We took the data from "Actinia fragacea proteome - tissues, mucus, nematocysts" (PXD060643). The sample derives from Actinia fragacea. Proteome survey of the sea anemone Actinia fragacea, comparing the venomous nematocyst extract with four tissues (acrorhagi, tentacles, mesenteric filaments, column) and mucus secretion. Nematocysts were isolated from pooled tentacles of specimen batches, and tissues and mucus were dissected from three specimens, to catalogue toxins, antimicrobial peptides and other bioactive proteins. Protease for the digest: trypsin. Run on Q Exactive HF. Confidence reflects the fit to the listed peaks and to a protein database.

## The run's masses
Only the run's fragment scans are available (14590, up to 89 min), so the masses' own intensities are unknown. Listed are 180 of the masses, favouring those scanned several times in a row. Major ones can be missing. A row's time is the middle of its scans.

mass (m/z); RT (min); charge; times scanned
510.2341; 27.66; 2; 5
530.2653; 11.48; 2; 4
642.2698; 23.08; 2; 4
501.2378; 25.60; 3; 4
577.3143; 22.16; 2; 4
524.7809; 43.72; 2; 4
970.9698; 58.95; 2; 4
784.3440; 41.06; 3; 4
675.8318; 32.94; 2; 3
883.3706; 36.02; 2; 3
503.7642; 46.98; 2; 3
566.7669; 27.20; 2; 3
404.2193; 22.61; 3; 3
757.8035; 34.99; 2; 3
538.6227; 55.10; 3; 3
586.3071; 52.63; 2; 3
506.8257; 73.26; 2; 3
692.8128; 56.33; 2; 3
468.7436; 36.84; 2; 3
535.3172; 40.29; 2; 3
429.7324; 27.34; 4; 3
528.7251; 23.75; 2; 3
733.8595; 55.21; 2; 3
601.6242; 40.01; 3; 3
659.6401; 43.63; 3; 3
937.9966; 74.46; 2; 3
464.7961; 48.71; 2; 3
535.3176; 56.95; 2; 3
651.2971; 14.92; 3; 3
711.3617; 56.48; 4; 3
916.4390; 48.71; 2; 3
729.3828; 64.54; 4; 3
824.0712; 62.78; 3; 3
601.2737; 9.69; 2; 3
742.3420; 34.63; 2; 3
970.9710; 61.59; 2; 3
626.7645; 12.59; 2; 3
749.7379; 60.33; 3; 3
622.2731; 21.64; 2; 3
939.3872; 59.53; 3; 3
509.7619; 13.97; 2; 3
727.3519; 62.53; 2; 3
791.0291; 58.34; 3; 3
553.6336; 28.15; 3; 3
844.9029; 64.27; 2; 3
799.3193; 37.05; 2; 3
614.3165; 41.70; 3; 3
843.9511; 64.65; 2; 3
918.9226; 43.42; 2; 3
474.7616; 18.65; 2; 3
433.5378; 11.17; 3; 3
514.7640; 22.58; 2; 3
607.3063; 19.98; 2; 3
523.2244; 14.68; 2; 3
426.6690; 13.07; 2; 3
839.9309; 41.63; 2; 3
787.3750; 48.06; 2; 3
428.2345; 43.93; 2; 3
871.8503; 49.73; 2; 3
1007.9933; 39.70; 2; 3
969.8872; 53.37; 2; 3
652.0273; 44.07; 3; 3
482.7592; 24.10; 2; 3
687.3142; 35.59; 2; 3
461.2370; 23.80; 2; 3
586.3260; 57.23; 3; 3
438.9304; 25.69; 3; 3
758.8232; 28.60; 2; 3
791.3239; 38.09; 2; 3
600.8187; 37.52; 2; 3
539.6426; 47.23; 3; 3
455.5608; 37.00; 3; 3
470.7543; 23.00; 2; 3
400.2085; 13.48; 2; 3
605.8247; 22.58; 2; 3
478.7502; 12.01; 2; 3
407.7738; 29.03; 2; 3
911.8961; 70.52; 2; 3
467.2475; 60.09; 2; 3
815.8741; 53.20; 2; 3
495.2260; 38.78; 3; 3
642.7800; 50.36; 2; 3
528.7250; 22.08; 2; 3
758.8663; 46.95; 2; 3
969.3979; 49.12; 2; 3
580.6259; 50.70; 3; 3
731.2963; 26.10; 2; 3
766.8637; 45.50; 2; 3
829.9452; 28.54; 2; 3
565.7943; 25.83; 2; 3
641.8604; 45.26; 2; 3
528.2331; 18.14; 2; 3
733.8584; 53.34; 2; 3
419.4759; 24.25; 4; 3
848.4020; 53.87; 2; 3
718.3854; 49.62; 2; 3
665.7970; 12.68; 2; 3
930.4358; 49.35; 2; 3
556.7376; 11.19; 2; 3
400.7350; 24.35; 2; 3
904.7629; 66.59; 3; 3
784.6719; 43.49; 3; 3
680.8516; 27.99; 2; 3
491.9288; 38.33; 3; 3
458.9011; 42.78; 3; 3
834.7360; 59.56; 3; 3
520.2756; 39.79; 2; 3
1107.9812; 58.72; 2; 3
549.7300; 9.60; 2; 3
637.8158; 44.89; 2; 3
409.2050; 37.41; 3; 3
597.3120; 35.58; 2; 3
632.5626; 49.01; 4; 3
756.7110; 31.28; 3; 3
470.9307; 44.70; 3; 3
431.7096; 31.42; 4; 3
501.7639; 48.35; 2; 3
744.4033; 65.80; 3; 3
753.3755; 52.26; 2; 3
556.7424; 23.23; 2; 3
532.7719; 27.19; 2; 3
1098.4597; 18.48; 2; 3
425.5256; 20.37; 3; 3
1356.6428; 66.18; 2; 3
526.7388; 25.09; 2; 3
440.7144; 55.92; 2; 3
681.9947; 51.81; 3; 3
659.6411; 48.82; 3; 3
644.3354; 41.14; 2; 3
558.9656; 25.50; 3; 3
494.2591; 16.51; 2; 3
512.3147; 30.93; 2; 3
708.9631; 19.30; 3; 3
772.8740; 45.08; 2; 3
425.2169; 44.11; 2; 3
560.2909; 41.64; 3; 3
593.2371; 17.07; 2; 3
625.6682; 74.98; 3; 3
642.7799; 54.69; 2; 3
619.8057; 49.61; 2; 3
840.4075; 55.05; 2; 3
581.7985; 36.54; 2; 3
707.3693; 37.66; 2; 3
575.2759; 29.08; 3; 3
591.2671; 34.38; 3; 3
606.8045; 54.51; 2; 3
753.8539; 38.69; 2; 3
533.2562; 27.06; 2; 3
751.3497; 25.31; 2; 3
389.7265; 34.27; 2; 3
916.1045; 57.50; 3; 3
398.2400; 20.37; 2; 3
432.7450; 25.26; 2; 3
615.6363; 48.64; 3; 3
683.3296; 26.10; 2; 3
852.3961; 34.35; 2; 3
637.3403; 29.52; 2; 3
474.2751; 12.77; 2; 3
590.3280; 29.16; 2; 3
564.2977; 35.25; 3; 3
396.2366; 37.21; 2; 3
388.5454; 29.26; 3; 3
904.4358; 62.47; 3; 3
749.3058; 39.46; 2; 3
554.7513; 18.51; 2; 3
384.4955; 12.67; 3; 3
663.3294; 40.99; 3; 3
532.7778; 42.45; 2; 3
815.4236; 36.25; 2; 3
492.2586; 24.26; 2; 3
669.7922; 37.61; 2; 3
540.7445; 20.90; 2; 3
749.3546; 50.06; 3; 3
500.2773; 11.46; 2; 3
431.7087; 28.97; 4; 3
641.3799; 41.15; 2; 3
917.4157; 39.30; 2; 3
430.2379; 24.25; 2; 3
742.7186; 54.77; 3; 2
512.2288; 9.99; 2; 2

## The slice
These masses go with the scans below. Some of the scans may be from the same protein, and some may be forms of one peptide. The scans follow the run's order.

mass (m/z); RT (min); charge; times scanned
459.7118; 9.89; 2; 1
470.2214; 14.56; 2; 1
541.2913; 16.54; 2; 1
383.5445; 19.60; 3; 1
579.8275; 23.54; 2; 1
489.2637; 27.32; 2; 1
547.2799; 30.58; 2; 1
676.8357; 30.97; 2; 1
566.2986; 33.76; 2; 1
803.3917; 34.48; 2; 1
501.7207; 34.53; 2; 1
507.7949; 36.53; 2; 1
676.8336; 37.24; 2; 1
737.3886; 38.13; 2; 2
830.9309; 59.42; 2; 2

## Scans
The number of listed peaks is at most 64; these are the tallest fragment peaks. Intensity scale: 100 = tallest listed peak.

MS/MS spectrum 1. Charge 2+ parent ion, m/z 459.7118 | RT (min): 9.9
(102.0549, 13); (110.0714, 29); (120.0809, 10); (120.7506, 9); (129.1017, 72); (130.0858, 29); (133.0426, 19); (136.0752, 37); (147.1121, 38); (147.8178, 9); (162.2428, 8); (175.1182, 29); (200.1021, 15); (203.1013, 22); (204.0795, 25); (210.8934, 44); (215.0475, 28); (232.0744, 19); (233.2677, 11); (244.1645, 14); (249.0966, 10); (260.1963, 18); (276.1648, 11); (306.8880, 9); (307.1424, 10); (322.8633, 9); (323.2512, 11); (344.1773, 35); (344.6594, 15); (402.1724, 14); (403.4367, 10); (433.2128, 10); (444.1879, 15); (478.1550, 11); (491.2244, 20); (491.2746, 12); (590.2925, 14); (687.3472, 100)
Suggested sequence: AC(+57.02)PVC(+57.02)SPK
Conf.: 0.99
Matched peaks: {"y1+": 147.1121, "y2+": 244.1645, "y4+": 491.2244, "y5+": 590.2925, "y6+": 687.3472, "y6++": 344.1773, "b2+": 232.0744, "y1-H2O+": 129.1017, "y1-NH3+": 130.0858, "a2+": 204.0795, "PVC(+57.02)S internal": 444.1879, "Imm-C(cam)": 133.0426}

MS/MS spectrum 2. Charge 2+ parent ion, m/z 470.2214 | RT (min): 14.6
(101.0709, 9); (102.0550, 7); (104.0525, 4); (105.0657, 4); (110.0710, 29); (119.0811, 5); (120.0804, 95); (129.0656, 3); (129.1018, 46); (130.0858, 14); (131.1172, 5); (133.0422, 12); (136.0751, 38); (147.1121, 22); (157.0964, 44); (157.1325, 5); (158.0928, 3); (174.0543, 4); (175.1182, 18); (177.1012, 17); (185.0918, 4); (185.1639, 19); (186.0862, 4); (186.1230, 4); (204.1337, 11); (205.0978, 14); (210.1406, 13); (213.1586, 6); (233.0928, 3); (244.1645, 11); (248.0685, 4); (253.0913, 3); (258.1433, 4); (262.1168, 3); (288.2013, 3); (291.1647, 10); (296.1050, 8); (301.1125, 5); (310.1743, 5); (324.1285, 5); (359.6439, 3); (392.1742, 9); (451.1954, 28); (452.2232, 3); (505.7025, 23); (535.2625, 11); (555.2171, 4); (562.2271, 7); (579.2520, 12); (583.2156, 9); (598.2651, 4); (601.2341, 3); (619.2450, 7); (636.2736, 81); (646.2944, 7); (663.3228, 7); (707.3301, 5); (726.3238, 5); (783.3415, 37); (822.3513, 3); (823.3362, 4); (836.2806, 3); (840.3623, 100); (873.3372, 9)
Suggested sequence: VGFGQC(+57.02)SGK
Conf.: 0.99
Matched peaks: {"y1+": 147.1121, "y2+": 204.1337, "y3+": 291.1647, "y4+": 451.1954, "y5+": 579.2520, "y6+": 636.2736, "y7+": 783.3415, "y7++": 392.1742, "y8+": 840.3623, "b2+": 157.0964, "y1-NH3+": 130.0858, "y2-H2O+": 186.1230, "y5-NH3+": 562.2271, "y6-NH3+": 619.2450, "y8-H2O+": 822.3513, "y8-NH3+": 823.3362, "a2+": 129.1018, "GQ-CO internal": 158.0928, "GF-CO internal": 177.1012, "GQ internal": 186.0862, "GF internal": 205.0978, "C(+57.02)S internal": 248.0685, "GFG internal": 262.1168, "Imm-Q": 101.0709, "Imm-F": 120.0804, "Imm-C(cam)": 133.0422}

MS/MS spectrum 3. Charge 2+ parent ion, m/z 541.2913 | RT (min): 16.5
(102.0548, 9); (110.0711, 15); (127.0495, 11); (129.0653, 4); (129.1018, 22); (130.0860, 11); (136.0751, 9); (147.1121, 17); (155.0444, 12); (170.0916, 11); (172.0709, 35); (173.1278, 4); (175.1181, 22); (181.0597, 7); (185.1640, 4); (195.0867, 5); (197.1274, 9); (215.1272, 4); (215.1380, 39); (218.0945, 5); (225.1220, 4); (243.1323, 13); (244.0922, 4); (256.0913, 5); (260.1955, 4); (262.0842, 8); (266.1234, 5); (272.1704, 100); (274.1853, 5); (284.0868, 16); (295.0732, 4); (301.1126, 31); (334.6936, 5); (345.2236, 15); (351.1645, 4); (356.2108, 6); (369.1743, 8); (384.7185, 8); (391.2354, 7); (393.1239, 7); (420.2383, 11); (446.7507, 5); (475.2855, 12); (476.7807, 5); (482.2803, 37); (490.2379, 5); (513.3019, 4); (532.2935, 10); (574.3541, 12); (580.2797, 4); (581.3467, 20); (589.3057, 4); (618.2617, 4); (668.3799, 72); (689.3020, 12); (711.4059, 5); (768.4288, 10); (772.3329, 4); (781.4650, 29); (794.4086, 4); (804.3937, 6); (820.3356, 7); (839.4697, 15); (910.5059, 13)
Suggested sequence: GNELSVHAVR
Conf.: 0.99
Matched peaks: {"y1+": 175.1181, "y2+": 274.1853, "y3+": 345.2236, "y4+": 482.2803, "y5+": 581.3467, "y6+": 668.3799, "y6++": 334.6936, "y7+": 781.4650, "y7++": 391.2354, "y8+": 910.5059, "b2+": 172.0709, "b3+": 301.1126, "y8-H2O++": 446.7507, "b2-NH3+": 155.0444, "b3-NH3+": 284.0868, "NE internal": 244.0922, "Imm-E": 102.0548, "Imm-H": 110.0711}
Probable second peptide in the scan: ELAGHVTNLK (2+), giving y1+ 147.1121, b2+ 243.1323, y2+ 260.1955, y4+ 475.2855, y5+ 574.3541, y6+ 711.4059, y7+ 768.4288, y8+ 839.4697

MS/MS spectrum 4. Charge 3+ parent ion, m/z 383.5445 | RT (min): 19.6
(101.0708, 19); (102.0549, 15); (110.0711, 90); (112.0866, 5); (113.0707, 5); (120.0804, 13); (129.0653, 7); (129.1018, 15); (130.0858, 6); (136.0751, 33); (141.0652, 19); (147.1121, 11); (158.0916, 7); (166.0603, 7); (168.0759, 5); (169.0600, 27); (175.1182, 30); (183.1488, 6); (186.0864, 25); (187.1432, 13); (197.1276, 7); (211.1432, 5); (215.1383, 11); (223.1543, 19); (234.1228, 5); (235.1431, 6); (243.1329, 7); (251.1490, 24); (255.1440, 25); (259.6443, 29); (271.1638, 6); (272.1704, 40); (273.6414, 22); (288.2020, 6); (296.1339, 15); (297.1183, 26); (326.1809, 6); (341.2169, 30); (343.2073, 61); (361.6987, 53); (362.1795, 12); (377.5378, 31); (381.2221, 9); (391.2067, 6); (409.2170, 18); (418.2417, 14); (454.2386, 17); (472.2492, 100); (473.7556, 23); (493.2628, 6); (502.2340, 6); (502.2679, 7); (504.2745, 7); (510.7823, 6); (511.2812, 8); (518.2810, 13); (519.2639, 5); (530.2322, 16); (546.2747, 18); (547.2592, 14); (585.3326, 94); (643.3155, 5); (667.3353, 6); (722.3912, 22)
Suggested sequence: QGQLHIEAPR
Conf.: 0.99
Matched peaks: {"y1+": 175.1182, "y2+": 272.1704, "y3+": 343.2073, "y4+": 472.2492, "y5+": 585.3326, "y6+": 722.3912, "y6++": 361.6987, "y7++": 418.2417, "y9++": 510.7823, "b2+": 186.0864, "y2-NH3+": 255.1440, "y3-NH3+": 326.1809, "y4-H2O+": 454.2386, "y8-NH3++": 473.7556, "y9-NH3++": 502.2679, "b2-H2O+": 168.0759, "b2-NH3+": 169.0600, "b3-H2O+": 296.1339, "b3-NH3+": 297.1183, "b4-H2O+": 409.2170, "b5-H2O+": 546.2747, "b5-NH3+": 547.2592, "b5-H2O++": 273.6414, "a1+": 101.0708, "a2+": 158.0916, "precursor-H2O+++": 377.5378, "IE-CO internal": 215.1383, "LH-CO internal": 223.1543, "IE internal": 243.1329, "LH internal": 251.1490, "Imm-E": 102.0549, "Imm-H": 110.0711, "Imm-R-NH3": 112.0866}

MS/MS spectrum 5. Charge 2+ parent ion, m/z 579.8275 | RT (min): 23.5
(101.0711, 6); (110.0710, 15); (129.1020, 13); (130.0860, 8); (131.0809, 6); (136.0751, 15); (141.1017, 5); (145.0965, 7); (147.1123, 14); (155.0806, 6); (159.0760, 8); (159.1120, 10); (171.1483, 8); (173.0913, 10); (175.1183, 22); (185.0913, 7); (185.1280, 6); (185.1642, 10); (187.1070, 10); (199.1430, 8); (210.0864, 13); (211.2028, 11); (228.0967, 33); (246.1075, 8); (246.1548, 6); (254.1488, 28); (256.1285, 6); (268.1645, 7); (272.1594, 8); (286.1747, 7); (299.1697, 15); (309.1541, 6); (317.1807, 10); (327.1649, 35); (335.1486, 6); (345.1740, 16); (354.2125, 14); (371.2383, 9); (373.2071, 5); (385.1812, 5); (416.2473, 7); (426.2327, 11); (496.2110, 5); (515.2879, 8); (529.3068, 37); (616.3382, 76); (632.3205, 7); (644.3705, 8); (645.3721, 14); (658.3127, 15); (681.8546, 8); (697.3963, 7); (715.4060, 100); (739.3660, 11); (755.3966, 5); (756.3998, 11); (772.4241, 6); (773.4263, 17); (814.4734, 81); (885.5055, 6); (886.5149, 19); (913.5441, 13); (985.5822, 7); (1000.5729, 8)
Suggested sequence: ASSVVVSGTPVR
Conf.: 0.99
Matched peaks: {"y1+": 175.1183, "y3+": 371.2383, "y5+": 529.3068, "y6+": 616.3382, "y7+": 715.4060, "y8+": 814.4734, "y9+": 913.5441, "y10+": 1000.5729, "b2+": 159.0760, "b3+": 246.1075, "b4+": 345.1740, "y3-NH3+": 354.2125, "y7-H2O+": 697.3963, "b3-H2O+": 228.0967, "b4-H2O+": 327.1649, "b5-H2O+": 426.2327, "a2+": 131.0809, "a4+": 317.1807, "SV-CO internal": 159.1120, "VV-CO internal": 171.1483, "SV internal": 187.1070, "VV internal": 199.1430, "GTP internal": 256.1285, "SVV-H2O internal": 268.1645, "SVV internal": 286.1747, "SSVV internal": 373.2071}

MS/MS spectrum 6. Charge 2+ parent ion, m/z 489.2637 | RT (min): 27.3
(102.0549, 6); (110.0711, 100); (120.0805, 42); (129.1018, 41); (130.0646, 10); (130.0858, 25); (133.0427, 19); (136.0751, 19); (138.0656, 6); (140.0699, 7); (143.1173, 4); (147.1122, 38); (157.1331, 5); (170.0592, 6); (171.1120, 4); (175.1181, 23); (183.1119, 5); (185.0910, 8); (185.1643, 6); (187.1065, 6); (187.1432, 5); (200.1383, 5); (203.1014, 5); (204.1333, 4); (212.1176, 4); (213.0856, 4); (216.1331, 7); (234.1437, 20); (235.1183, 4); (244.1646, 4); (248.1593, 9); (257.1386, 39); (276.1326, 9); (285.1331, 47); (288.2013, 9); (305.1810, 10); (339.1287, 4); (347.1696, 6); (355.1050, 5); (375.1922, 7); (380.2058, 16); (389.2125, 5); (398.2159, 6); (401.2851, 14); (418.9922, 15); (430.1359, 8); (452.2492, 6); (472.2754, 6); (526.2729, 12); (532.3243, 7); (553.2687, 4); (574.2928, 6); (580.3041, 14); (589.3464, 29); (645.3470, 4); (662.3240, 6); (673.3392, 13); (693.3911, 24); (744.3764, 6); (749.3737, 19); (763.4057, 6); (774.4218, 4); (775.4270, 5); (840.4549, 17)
Suggested sequence: HFLGAFASK
Conf.: 0.99
Matched peaks: {"y1+": 147.1122, "y2+": 234.1437, "y3+": 305.1810, "y4+": 452.2492, "y6+": 580.3041, "y7+": 693.3911, "y8+": 840.4549, "b2+": 285.1331, "b3+": 398.2159, "b5+": 526.2729, "b6+": 673.3392, "b7+": 744.3764, "y1-H2O+": 129.1018, "y1-NH3+": 130.0858, "y2-H2O+": 216.1331, "b3-H2O+": 380.2058, "a2+": 257.1386, "a6+": 645.3470, "LG-CO internal": 143.1173, "LG internal": 171.1120, "GAF internal": 276.1326, "GAFA internal": 347.1696, "Imm-H": 110.0711, "Imm-F": 120.0805}

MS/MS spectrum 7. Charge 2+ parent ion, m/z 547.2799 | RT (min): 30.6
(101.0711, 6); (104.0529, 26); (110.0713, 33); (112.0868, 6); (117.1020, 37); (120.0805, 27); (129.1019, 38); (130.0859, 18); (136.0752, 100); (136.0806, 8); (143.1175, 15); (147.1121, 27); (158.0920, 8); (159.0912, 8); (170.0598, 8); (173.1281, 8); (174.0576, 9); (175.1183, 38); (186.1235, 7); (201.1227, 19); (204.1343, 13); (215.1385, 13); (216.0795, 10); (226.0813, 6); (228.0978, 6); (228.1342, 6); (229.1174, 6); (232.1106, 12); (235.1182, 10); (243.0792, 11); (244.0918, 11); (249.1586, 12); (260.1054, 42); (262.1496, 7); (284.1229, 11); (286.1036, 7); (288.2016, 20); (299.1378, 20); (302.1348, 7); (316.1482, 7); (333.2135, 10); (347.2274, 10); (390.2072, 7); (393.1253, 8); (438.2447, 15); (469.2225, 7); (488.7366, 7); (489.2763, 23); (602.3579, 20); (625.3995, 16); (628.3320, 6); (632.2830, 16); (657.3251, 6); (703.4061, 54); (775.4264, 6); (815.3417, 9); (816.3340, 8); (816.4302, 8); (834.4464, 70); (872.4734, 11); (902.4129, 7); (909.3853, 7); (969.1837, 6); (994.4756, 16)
Suggested sequence: VC(+57.02)MTLVQSR
Conf.: 0.99
Matched peaks: {"y1+": 175.1183, "y2+": 262.1496, "y3+": 390.2072, "y4+": 489.2763, "y5+": 602.3579, "y6+": 703.4061, "y7+": 834.4464, "y8+": 994.4756, "b2+": 260.1054, "y1-NH3+": 158.0920, "y7-H2O+": 816.4302, "y8-H2O++": 488.7366, "b8-NH3+": 902.4129, "a2+": 232.1106, "C(+57.02)MT internal": 393.1253, "Imm-Q": 101.0711, "Imm-M": 104.0529, "Imm-R-NH3": 112.0868}

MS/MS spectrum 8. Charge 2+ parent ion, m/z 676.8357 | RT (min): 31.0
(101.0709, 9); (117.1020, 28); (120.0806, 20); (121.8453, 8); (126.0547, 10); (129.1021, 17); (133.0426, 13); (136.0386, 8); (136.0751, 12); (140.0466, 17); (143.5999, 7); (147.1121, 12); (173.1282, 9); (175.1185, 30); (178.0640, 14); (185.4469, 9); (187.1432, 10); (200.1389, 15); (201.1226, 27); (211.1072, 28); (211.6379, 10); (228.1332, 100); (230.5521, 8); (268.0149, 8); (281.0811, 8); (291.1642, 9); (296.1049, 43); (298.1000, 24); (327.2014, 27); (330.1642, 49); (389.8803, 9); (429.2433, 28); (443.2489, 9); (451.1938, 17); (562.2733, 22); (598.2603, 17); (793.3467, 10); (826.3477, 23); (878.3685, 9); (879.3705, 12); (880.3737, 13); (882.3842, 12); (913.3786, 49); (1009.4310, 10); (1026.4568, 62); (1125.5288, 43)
Suggested sequence: VQVISNNFC(+57.02)SGK
Conf.: 0.99
Matched peaks: {"y1+": 147.1121, "y3+": 291.1642, "y4+": 451.1938, "y5+": 598.2603, "y7+": 826.3477, "y8+": 913.3786, "y9+": 1026.4568, "y10+": 1125.5288, "b2+": 228.1332, "b3+": 327.2014, "y1-H2O+": 129.1021, "y9-NH3+": 1009.4310, "b2-NH3+": 211.1072, "a2+": 200.1389, "IS-CO internal": 173.1282, "IS internal": 201.1226, "Imm-Q": 101.0709, "Imm-F": 120.0806, "Imm-C(cam)": 133.0426}

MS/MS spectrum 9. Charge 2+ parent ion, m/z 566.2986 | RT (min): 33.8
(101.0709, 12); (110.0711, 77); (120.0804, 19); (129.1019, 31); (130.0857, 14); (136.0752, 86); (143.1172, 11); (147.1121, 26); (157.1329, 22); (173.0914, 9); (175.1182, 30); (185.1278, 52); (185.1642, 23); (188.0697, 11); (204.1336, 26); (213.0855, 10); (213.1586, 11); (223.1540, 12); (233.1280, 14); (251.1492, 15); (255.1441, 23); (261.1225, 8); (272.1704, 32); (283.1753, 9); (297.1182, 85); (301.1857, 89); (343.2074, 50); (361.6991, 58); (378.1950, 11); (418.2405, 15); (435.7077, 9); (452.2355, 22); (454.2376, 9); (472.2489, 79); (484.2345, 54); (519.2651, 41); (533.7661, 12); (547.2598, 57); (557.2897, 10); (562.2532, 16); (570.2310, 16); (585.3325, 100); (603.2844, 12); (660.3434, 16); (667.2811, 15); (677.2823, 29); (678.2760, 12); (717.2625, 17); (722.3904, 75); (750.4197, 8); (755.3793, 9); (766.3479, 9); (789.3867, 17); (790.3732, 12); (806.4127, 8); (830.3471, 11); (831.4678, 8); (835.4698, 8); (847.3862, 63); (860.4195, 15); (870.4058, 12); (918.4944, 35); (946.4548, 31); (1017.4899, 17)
Against scan 4, the neutral mass is about 17.03 Da lighter. The peaks in common include scan 4's y1+, y2+, y3+, y4+, y5+, y6+, y6++ and y7++.
Suggested sequence: (-17.03)-QGQLHIEAPR
Conf.: 0.99
Matched peaks: {"y1+": 175.1182, "y2+": 272.1704, "y3+": 343.2074, "y4+": 472.2489, "y5+": 585.3325, "y6+": 722.3904, "y6++": 361.6991, "y7+": 835.4698, "y7++": 418.2405, "b3+": 297.1182, "b5+": 547.2598, "b6+": 660.3434, "b7+": 789.3867, "b8+": 860.4195, "y2-NH3+": 255.1441, "y4-H2O+": 454.2376, "a5+": 519.2651, "precursor-H2O++": 557.2897, "LH-CO internal": 223.1540, "LH internal": 251.1492, "Imm-Q": 101.0709, "Imm-H": 110.0711}

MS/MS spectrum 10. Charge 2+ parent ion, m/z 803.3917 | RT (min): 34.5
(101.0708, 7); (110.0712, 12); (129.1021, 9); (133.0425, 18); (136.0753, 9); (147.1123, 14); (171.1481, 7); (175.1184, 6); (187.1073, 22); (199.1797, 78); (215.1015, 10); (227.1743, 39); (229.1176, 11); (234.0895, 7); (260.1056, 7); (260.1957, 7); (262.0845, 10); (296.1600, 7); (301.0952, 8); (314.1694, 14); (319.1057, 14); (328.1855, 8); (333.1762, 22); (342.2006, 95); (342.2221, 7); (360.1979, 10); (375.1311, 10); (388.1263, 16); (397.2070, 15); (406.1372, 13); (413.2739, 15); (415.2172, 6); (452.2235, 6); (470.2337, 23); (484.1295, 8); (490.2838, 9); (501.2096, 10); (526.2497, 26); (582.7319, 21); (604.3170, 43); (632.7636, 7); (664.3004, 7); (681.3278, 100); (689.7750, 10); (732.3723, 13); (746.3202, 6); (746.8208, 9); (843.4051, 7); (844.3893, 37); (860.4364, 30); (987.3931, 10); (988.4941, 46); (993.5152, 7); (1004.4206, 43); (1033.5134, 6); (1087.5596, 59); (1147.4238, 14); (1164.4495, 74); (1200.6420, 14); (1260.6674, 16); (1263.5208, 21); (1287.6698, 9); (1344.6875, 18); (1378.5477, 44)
Suggested sequence: C(+57.02)TGSIVQQQPFGGAR
Conf.: 0.99
Matched peaks: {"y1+": 175.1184, "y4+": 360.1979, "y6+": 604.3170, "y7+": 732.3723, "y8+": 860.4364, "y9+": 988.4941, "y10+": 1087.5596, "y11+": 1200.6420, "y12+": 1287.6698, "y13+": 1344.6875, "b2+": 262.0845, "b3+": 319.1057, "b4+": 406.1372, "y8-NH3+": 843.4051, "b3-H2O+": 301.0952, "b4-H2O+": 388.1263, "b5-H2O+": 501.2096, "a1+": 133.0425, "a2+": 234.0895, "Imm-Q": 101.0708}

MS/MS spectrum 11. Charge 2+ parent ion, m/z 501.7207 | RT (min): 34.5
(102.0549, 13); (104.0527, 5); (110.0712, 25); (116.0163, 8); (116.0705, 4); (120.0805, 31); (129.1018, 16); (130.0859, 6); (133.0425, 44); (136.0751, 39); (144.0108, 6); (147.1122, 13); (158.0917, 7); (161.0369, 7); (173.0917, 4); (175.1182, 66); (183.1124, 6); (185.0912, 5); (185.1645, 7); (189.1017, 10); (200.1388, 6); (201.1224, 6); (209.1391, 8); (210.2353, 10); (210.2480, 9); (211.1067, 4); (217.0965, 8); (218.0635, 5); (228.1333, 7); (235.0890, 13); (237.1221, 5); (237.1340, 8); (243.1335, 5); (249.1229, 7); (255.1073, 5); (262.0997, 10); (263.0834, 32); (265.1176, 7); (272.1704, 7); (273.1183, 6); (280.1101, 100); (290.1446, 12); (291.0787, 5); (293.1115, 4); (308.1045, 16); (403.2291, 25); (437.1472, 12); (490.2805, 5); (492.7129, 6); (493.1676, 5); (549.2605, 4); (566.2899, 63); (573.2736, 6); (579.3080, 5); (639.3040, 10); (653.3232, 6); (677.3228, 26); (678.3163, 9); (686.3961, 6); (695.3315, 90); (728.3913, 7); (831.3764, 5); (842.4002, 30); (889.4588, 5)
Suggested sequence: C(+57.02)FEYLDR
Conf.: 0.99
Matched peaks: {"y1+": 175.1182, "y2+": 290.1446, "y3+": 403.2291, "y4+": 566.2899, "y5+": 695.3315, "y6+": 842.4002, "b2+": 308.1045, "b3+": 437.1472, "y1-NH3+": 158.0917, "y2-NH3+": 273.1183, "y4-NH3+": 549.2605, "y5-H2O+": 677.3228, "a1+": 133.0425, "a2+": 280.1101, "precursor-H2O++": 492.7129, "EY-CO internal": 265.1176, "EY internal": 293.1115, "Imm-E": 102.0549, "Imm-F": 120.0805, "Imm-Y": 136.0751}

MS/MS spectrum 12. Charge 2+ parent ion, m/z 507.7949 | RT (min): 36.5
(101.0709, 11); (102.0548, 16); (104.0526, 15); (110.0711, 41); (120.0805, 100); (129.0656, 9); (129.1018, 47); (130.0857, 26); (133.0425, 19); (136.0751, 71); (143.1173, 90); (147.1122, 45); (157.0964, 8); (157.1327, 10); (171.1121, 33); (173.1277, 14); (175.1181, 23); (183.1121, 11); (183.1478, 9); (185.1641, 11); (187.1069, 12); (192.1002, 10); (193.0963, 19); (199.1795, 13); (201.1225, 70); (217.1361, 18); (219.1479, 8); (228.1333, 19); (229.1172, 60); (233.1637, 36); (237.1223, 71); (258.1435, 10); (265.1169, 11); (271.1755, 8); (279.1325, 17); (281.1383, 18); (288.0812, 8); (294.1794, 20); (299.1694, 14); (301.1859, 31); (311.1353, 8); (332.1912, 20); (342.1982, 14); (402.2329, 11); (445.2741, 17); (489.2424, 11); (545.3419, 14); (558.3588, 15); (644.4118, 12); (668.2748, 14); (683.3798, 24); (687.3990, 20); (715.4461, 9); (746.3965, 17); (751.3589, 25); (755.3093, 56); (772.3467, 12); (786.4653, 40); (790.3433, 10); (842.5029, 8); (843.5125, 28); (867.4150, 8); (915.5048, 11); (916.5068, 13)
Suggested sequence: none found

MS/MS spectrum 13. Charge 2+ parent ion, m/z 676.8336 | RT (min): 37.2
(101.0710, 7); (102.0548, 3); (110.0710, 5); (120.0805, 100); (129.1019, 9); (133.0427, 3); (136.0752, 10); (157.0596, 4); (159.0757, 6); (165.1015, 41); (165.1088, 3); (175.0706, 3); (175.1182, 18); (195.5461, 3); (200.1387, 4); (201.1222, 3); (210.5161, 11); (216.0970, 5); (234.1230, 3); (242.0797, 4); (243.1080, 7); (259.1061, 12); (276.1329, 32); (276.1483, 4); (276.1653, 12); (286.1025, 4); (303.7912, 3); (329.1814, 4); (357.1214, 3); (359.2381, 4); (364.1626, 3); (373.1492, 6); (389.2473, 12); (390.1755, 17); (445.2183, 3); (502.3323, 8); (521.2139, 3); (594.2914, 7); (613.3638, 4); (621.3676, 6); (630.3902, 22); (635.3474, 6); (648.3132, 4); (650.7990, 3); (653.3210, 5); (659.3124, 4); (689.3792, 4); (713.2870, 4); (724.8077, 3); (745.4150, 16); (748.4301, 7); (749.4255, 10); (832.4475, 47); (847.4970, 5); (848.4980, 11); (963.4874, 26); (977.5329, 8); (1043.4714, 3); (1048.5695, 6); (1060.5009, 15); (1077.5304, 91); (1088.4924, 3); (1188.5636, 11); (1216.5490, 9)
Suggested sequence: FQNMSDQIITR
Conf.: 0.99
Matched peaks: {"y1+": 175.1182, "y2+": 276.1653, "y3+": 389.2473, "y4+": 502.3323, "y5+": 630.3902, "y6+": 745.4150, "y7+": 832.4475, "y8+": 963.4874, "y9+": 1077.5304, "b2+": 276.1329, "b3+": 390.1755, "b4+": 521.2139, "y5-NH3+": 613.3638, "y9-NH3+": 1060.5009, "y10-NH3+": 1188.5636, "y10-H2O++": 594.2914, "b2-NH3+": 259.1061, "b3-NH3+": 373.1492, "QN internal": 243.1080, "Imm-Q": 101.0710, "Imm-F": 120.0805}

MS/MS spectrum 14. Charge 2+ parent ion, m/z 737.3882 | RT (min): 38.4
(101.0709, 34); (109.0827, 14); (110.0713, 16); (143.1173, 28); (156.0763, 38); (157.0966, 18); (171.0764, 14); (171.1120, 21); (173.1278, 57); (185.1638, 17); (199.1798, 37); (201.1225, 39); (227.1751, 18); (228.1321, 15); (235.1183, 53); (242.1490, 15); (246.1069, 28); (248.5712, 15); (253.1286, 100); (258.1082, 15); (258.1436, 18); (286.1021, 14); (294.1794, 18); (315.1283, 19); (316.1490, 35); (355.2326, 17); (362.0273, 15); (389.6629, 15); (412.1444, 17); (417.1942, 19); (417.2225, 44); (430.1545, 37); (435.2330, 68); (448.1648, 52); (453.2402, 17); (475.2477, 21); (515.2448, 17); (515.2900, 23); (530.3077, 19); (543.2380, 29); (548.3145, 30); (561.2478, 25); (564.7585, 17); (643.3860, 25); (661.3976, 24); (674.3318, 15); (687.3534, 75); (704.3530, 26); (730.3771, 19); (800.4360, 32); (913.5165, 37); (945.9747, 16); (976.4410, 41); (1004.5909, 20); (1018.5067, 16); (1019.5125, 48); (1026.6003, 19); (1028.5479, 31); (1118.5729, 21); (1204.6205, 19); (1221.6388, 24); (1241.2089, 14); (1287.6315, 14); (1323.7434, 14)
Suggested sequence: not identified

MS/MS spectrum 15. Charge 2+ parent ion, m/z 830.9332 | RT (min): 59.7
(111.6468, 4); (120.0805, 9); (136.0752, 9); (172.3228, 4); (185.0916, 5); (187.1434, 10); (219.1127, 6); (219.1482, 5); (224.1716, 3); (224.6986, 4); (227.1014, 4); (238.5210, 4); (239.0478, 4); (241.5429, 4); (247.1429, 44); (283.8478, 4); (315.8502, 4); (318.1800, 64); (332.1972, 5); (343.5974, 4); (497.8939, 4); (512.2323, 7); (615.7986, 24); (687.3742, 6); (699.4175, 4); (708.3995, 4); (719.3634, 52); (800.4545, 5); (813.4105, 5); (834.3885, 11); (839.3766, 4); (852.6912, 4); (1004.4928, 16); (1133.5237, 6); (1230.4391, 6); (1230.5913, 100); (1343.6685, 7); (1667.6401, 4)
Suggested sequence: VFALPEGIDPSSVSSR
Conf.: 0.90
Matched peaks: {"y7+": 719.3634, "y8+": 834.3885, "y10+": 1004.4928, "y11+": 1133.5237, "y12+": 1230.5913, "y12++": 615.7986, "y13+": 1343.6685, "b2+": 247.1429, "b3+": 318.1800, "a2+": 219.1482, "PS internal": 185.0916, "FA internal": 219.1127, "PE internal": 227.1014, "FAL internal": 332.1972, "PEGID internal": 512.2323, "Imm-F": 120.0805}

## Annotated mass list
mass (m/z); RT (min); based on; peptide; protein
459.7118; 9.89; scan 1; AC(+57.02)PVC(+57.02)SPK; ADP-ribosyl cyclase/cyclic ADP-ribose hydrolase-like (A0A6P8HQ28)
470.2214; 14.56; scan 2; VGFGQC(+57.02)SGK; Fumarylacetoacetase (A0A6P8HUT2)
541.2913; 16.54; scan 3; GNELSVHAVR; Heat shock protein homolog (A0A6P8ISI5)
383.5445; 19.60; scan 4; QGQLHIEAPR; Heat shock protein homolog (A0A6P8ISI5)
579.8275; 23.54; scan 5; ASSVVVSGTPVR; Fumarylacetoacetase (A0A6P8HUT2)
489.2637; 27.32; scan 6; HFLGAFASK; ADP-ribosyl cyclase/cyclic ADP-ribose hydrolase-like (A0A6P8HQ28)
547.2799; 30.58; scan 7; VC(+57.02)MTLVQSR; 26S proteasome non-ATPase regulatory subunit 1 (A0A6P8I2Z3)
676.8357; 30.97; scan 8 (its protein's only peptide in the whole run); VQVISNNFC(+57.02)SGK; Chondroitin proteoglycan 2-like (A0A6P8J980) (rests on one peptide)
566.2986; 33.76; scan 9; (-17.03)-QGQLHIEAPR; Heat shock protein homolog (A0A6P8ISI5)
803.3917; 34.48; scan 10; C(+57.02)TGSIVQQQPFGGAR; Multifunctional fusion protein (A0A6P8HW32)
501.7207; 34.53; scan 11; C(+57.02)FEYLDR; ADP-ribosyl cyclase/cyclic ADP-ribose hydrolase-like (A0A6P8HQ28)
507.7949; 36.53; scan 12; no label; -
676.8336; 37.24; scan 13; FQNMSDQIITR; Heat shock factor-binding protein 1 (A0A6P8ICN9)
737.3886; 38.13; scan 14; no label; -
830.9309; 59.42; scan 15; VFALPEGIDPSSVSSR; Heat shock protein homolog (A0A6P8ISI5)

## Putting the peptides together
- Scans 1, 6 and 11: 3 peptides of ADP-ribosyl cyclase/cyclic ADP-ribose hydrolase-like (LOC116291709, A0A6P8HQ28, Actinia tenebrosa). These scans cover residues 35-41, 67-75 and 157-164 of its 297 residues.
- Scans 2 and 5: 2 peptides of Fumarylacetoacetase (LOC116295459, A0A6P8HUT2, Actinia tenebrosa). These scans cover residues 163-174 and 403-411 of its 418 residues.
- Scans 3, 4, 9 and 15: 3 peptides of Heat shock protein homolog (LOC116303828, A0A6P8ISI5, Actinia tenebrosa). These scans cover residues 52-67, 126-135 and 170-179 of its 196 residues.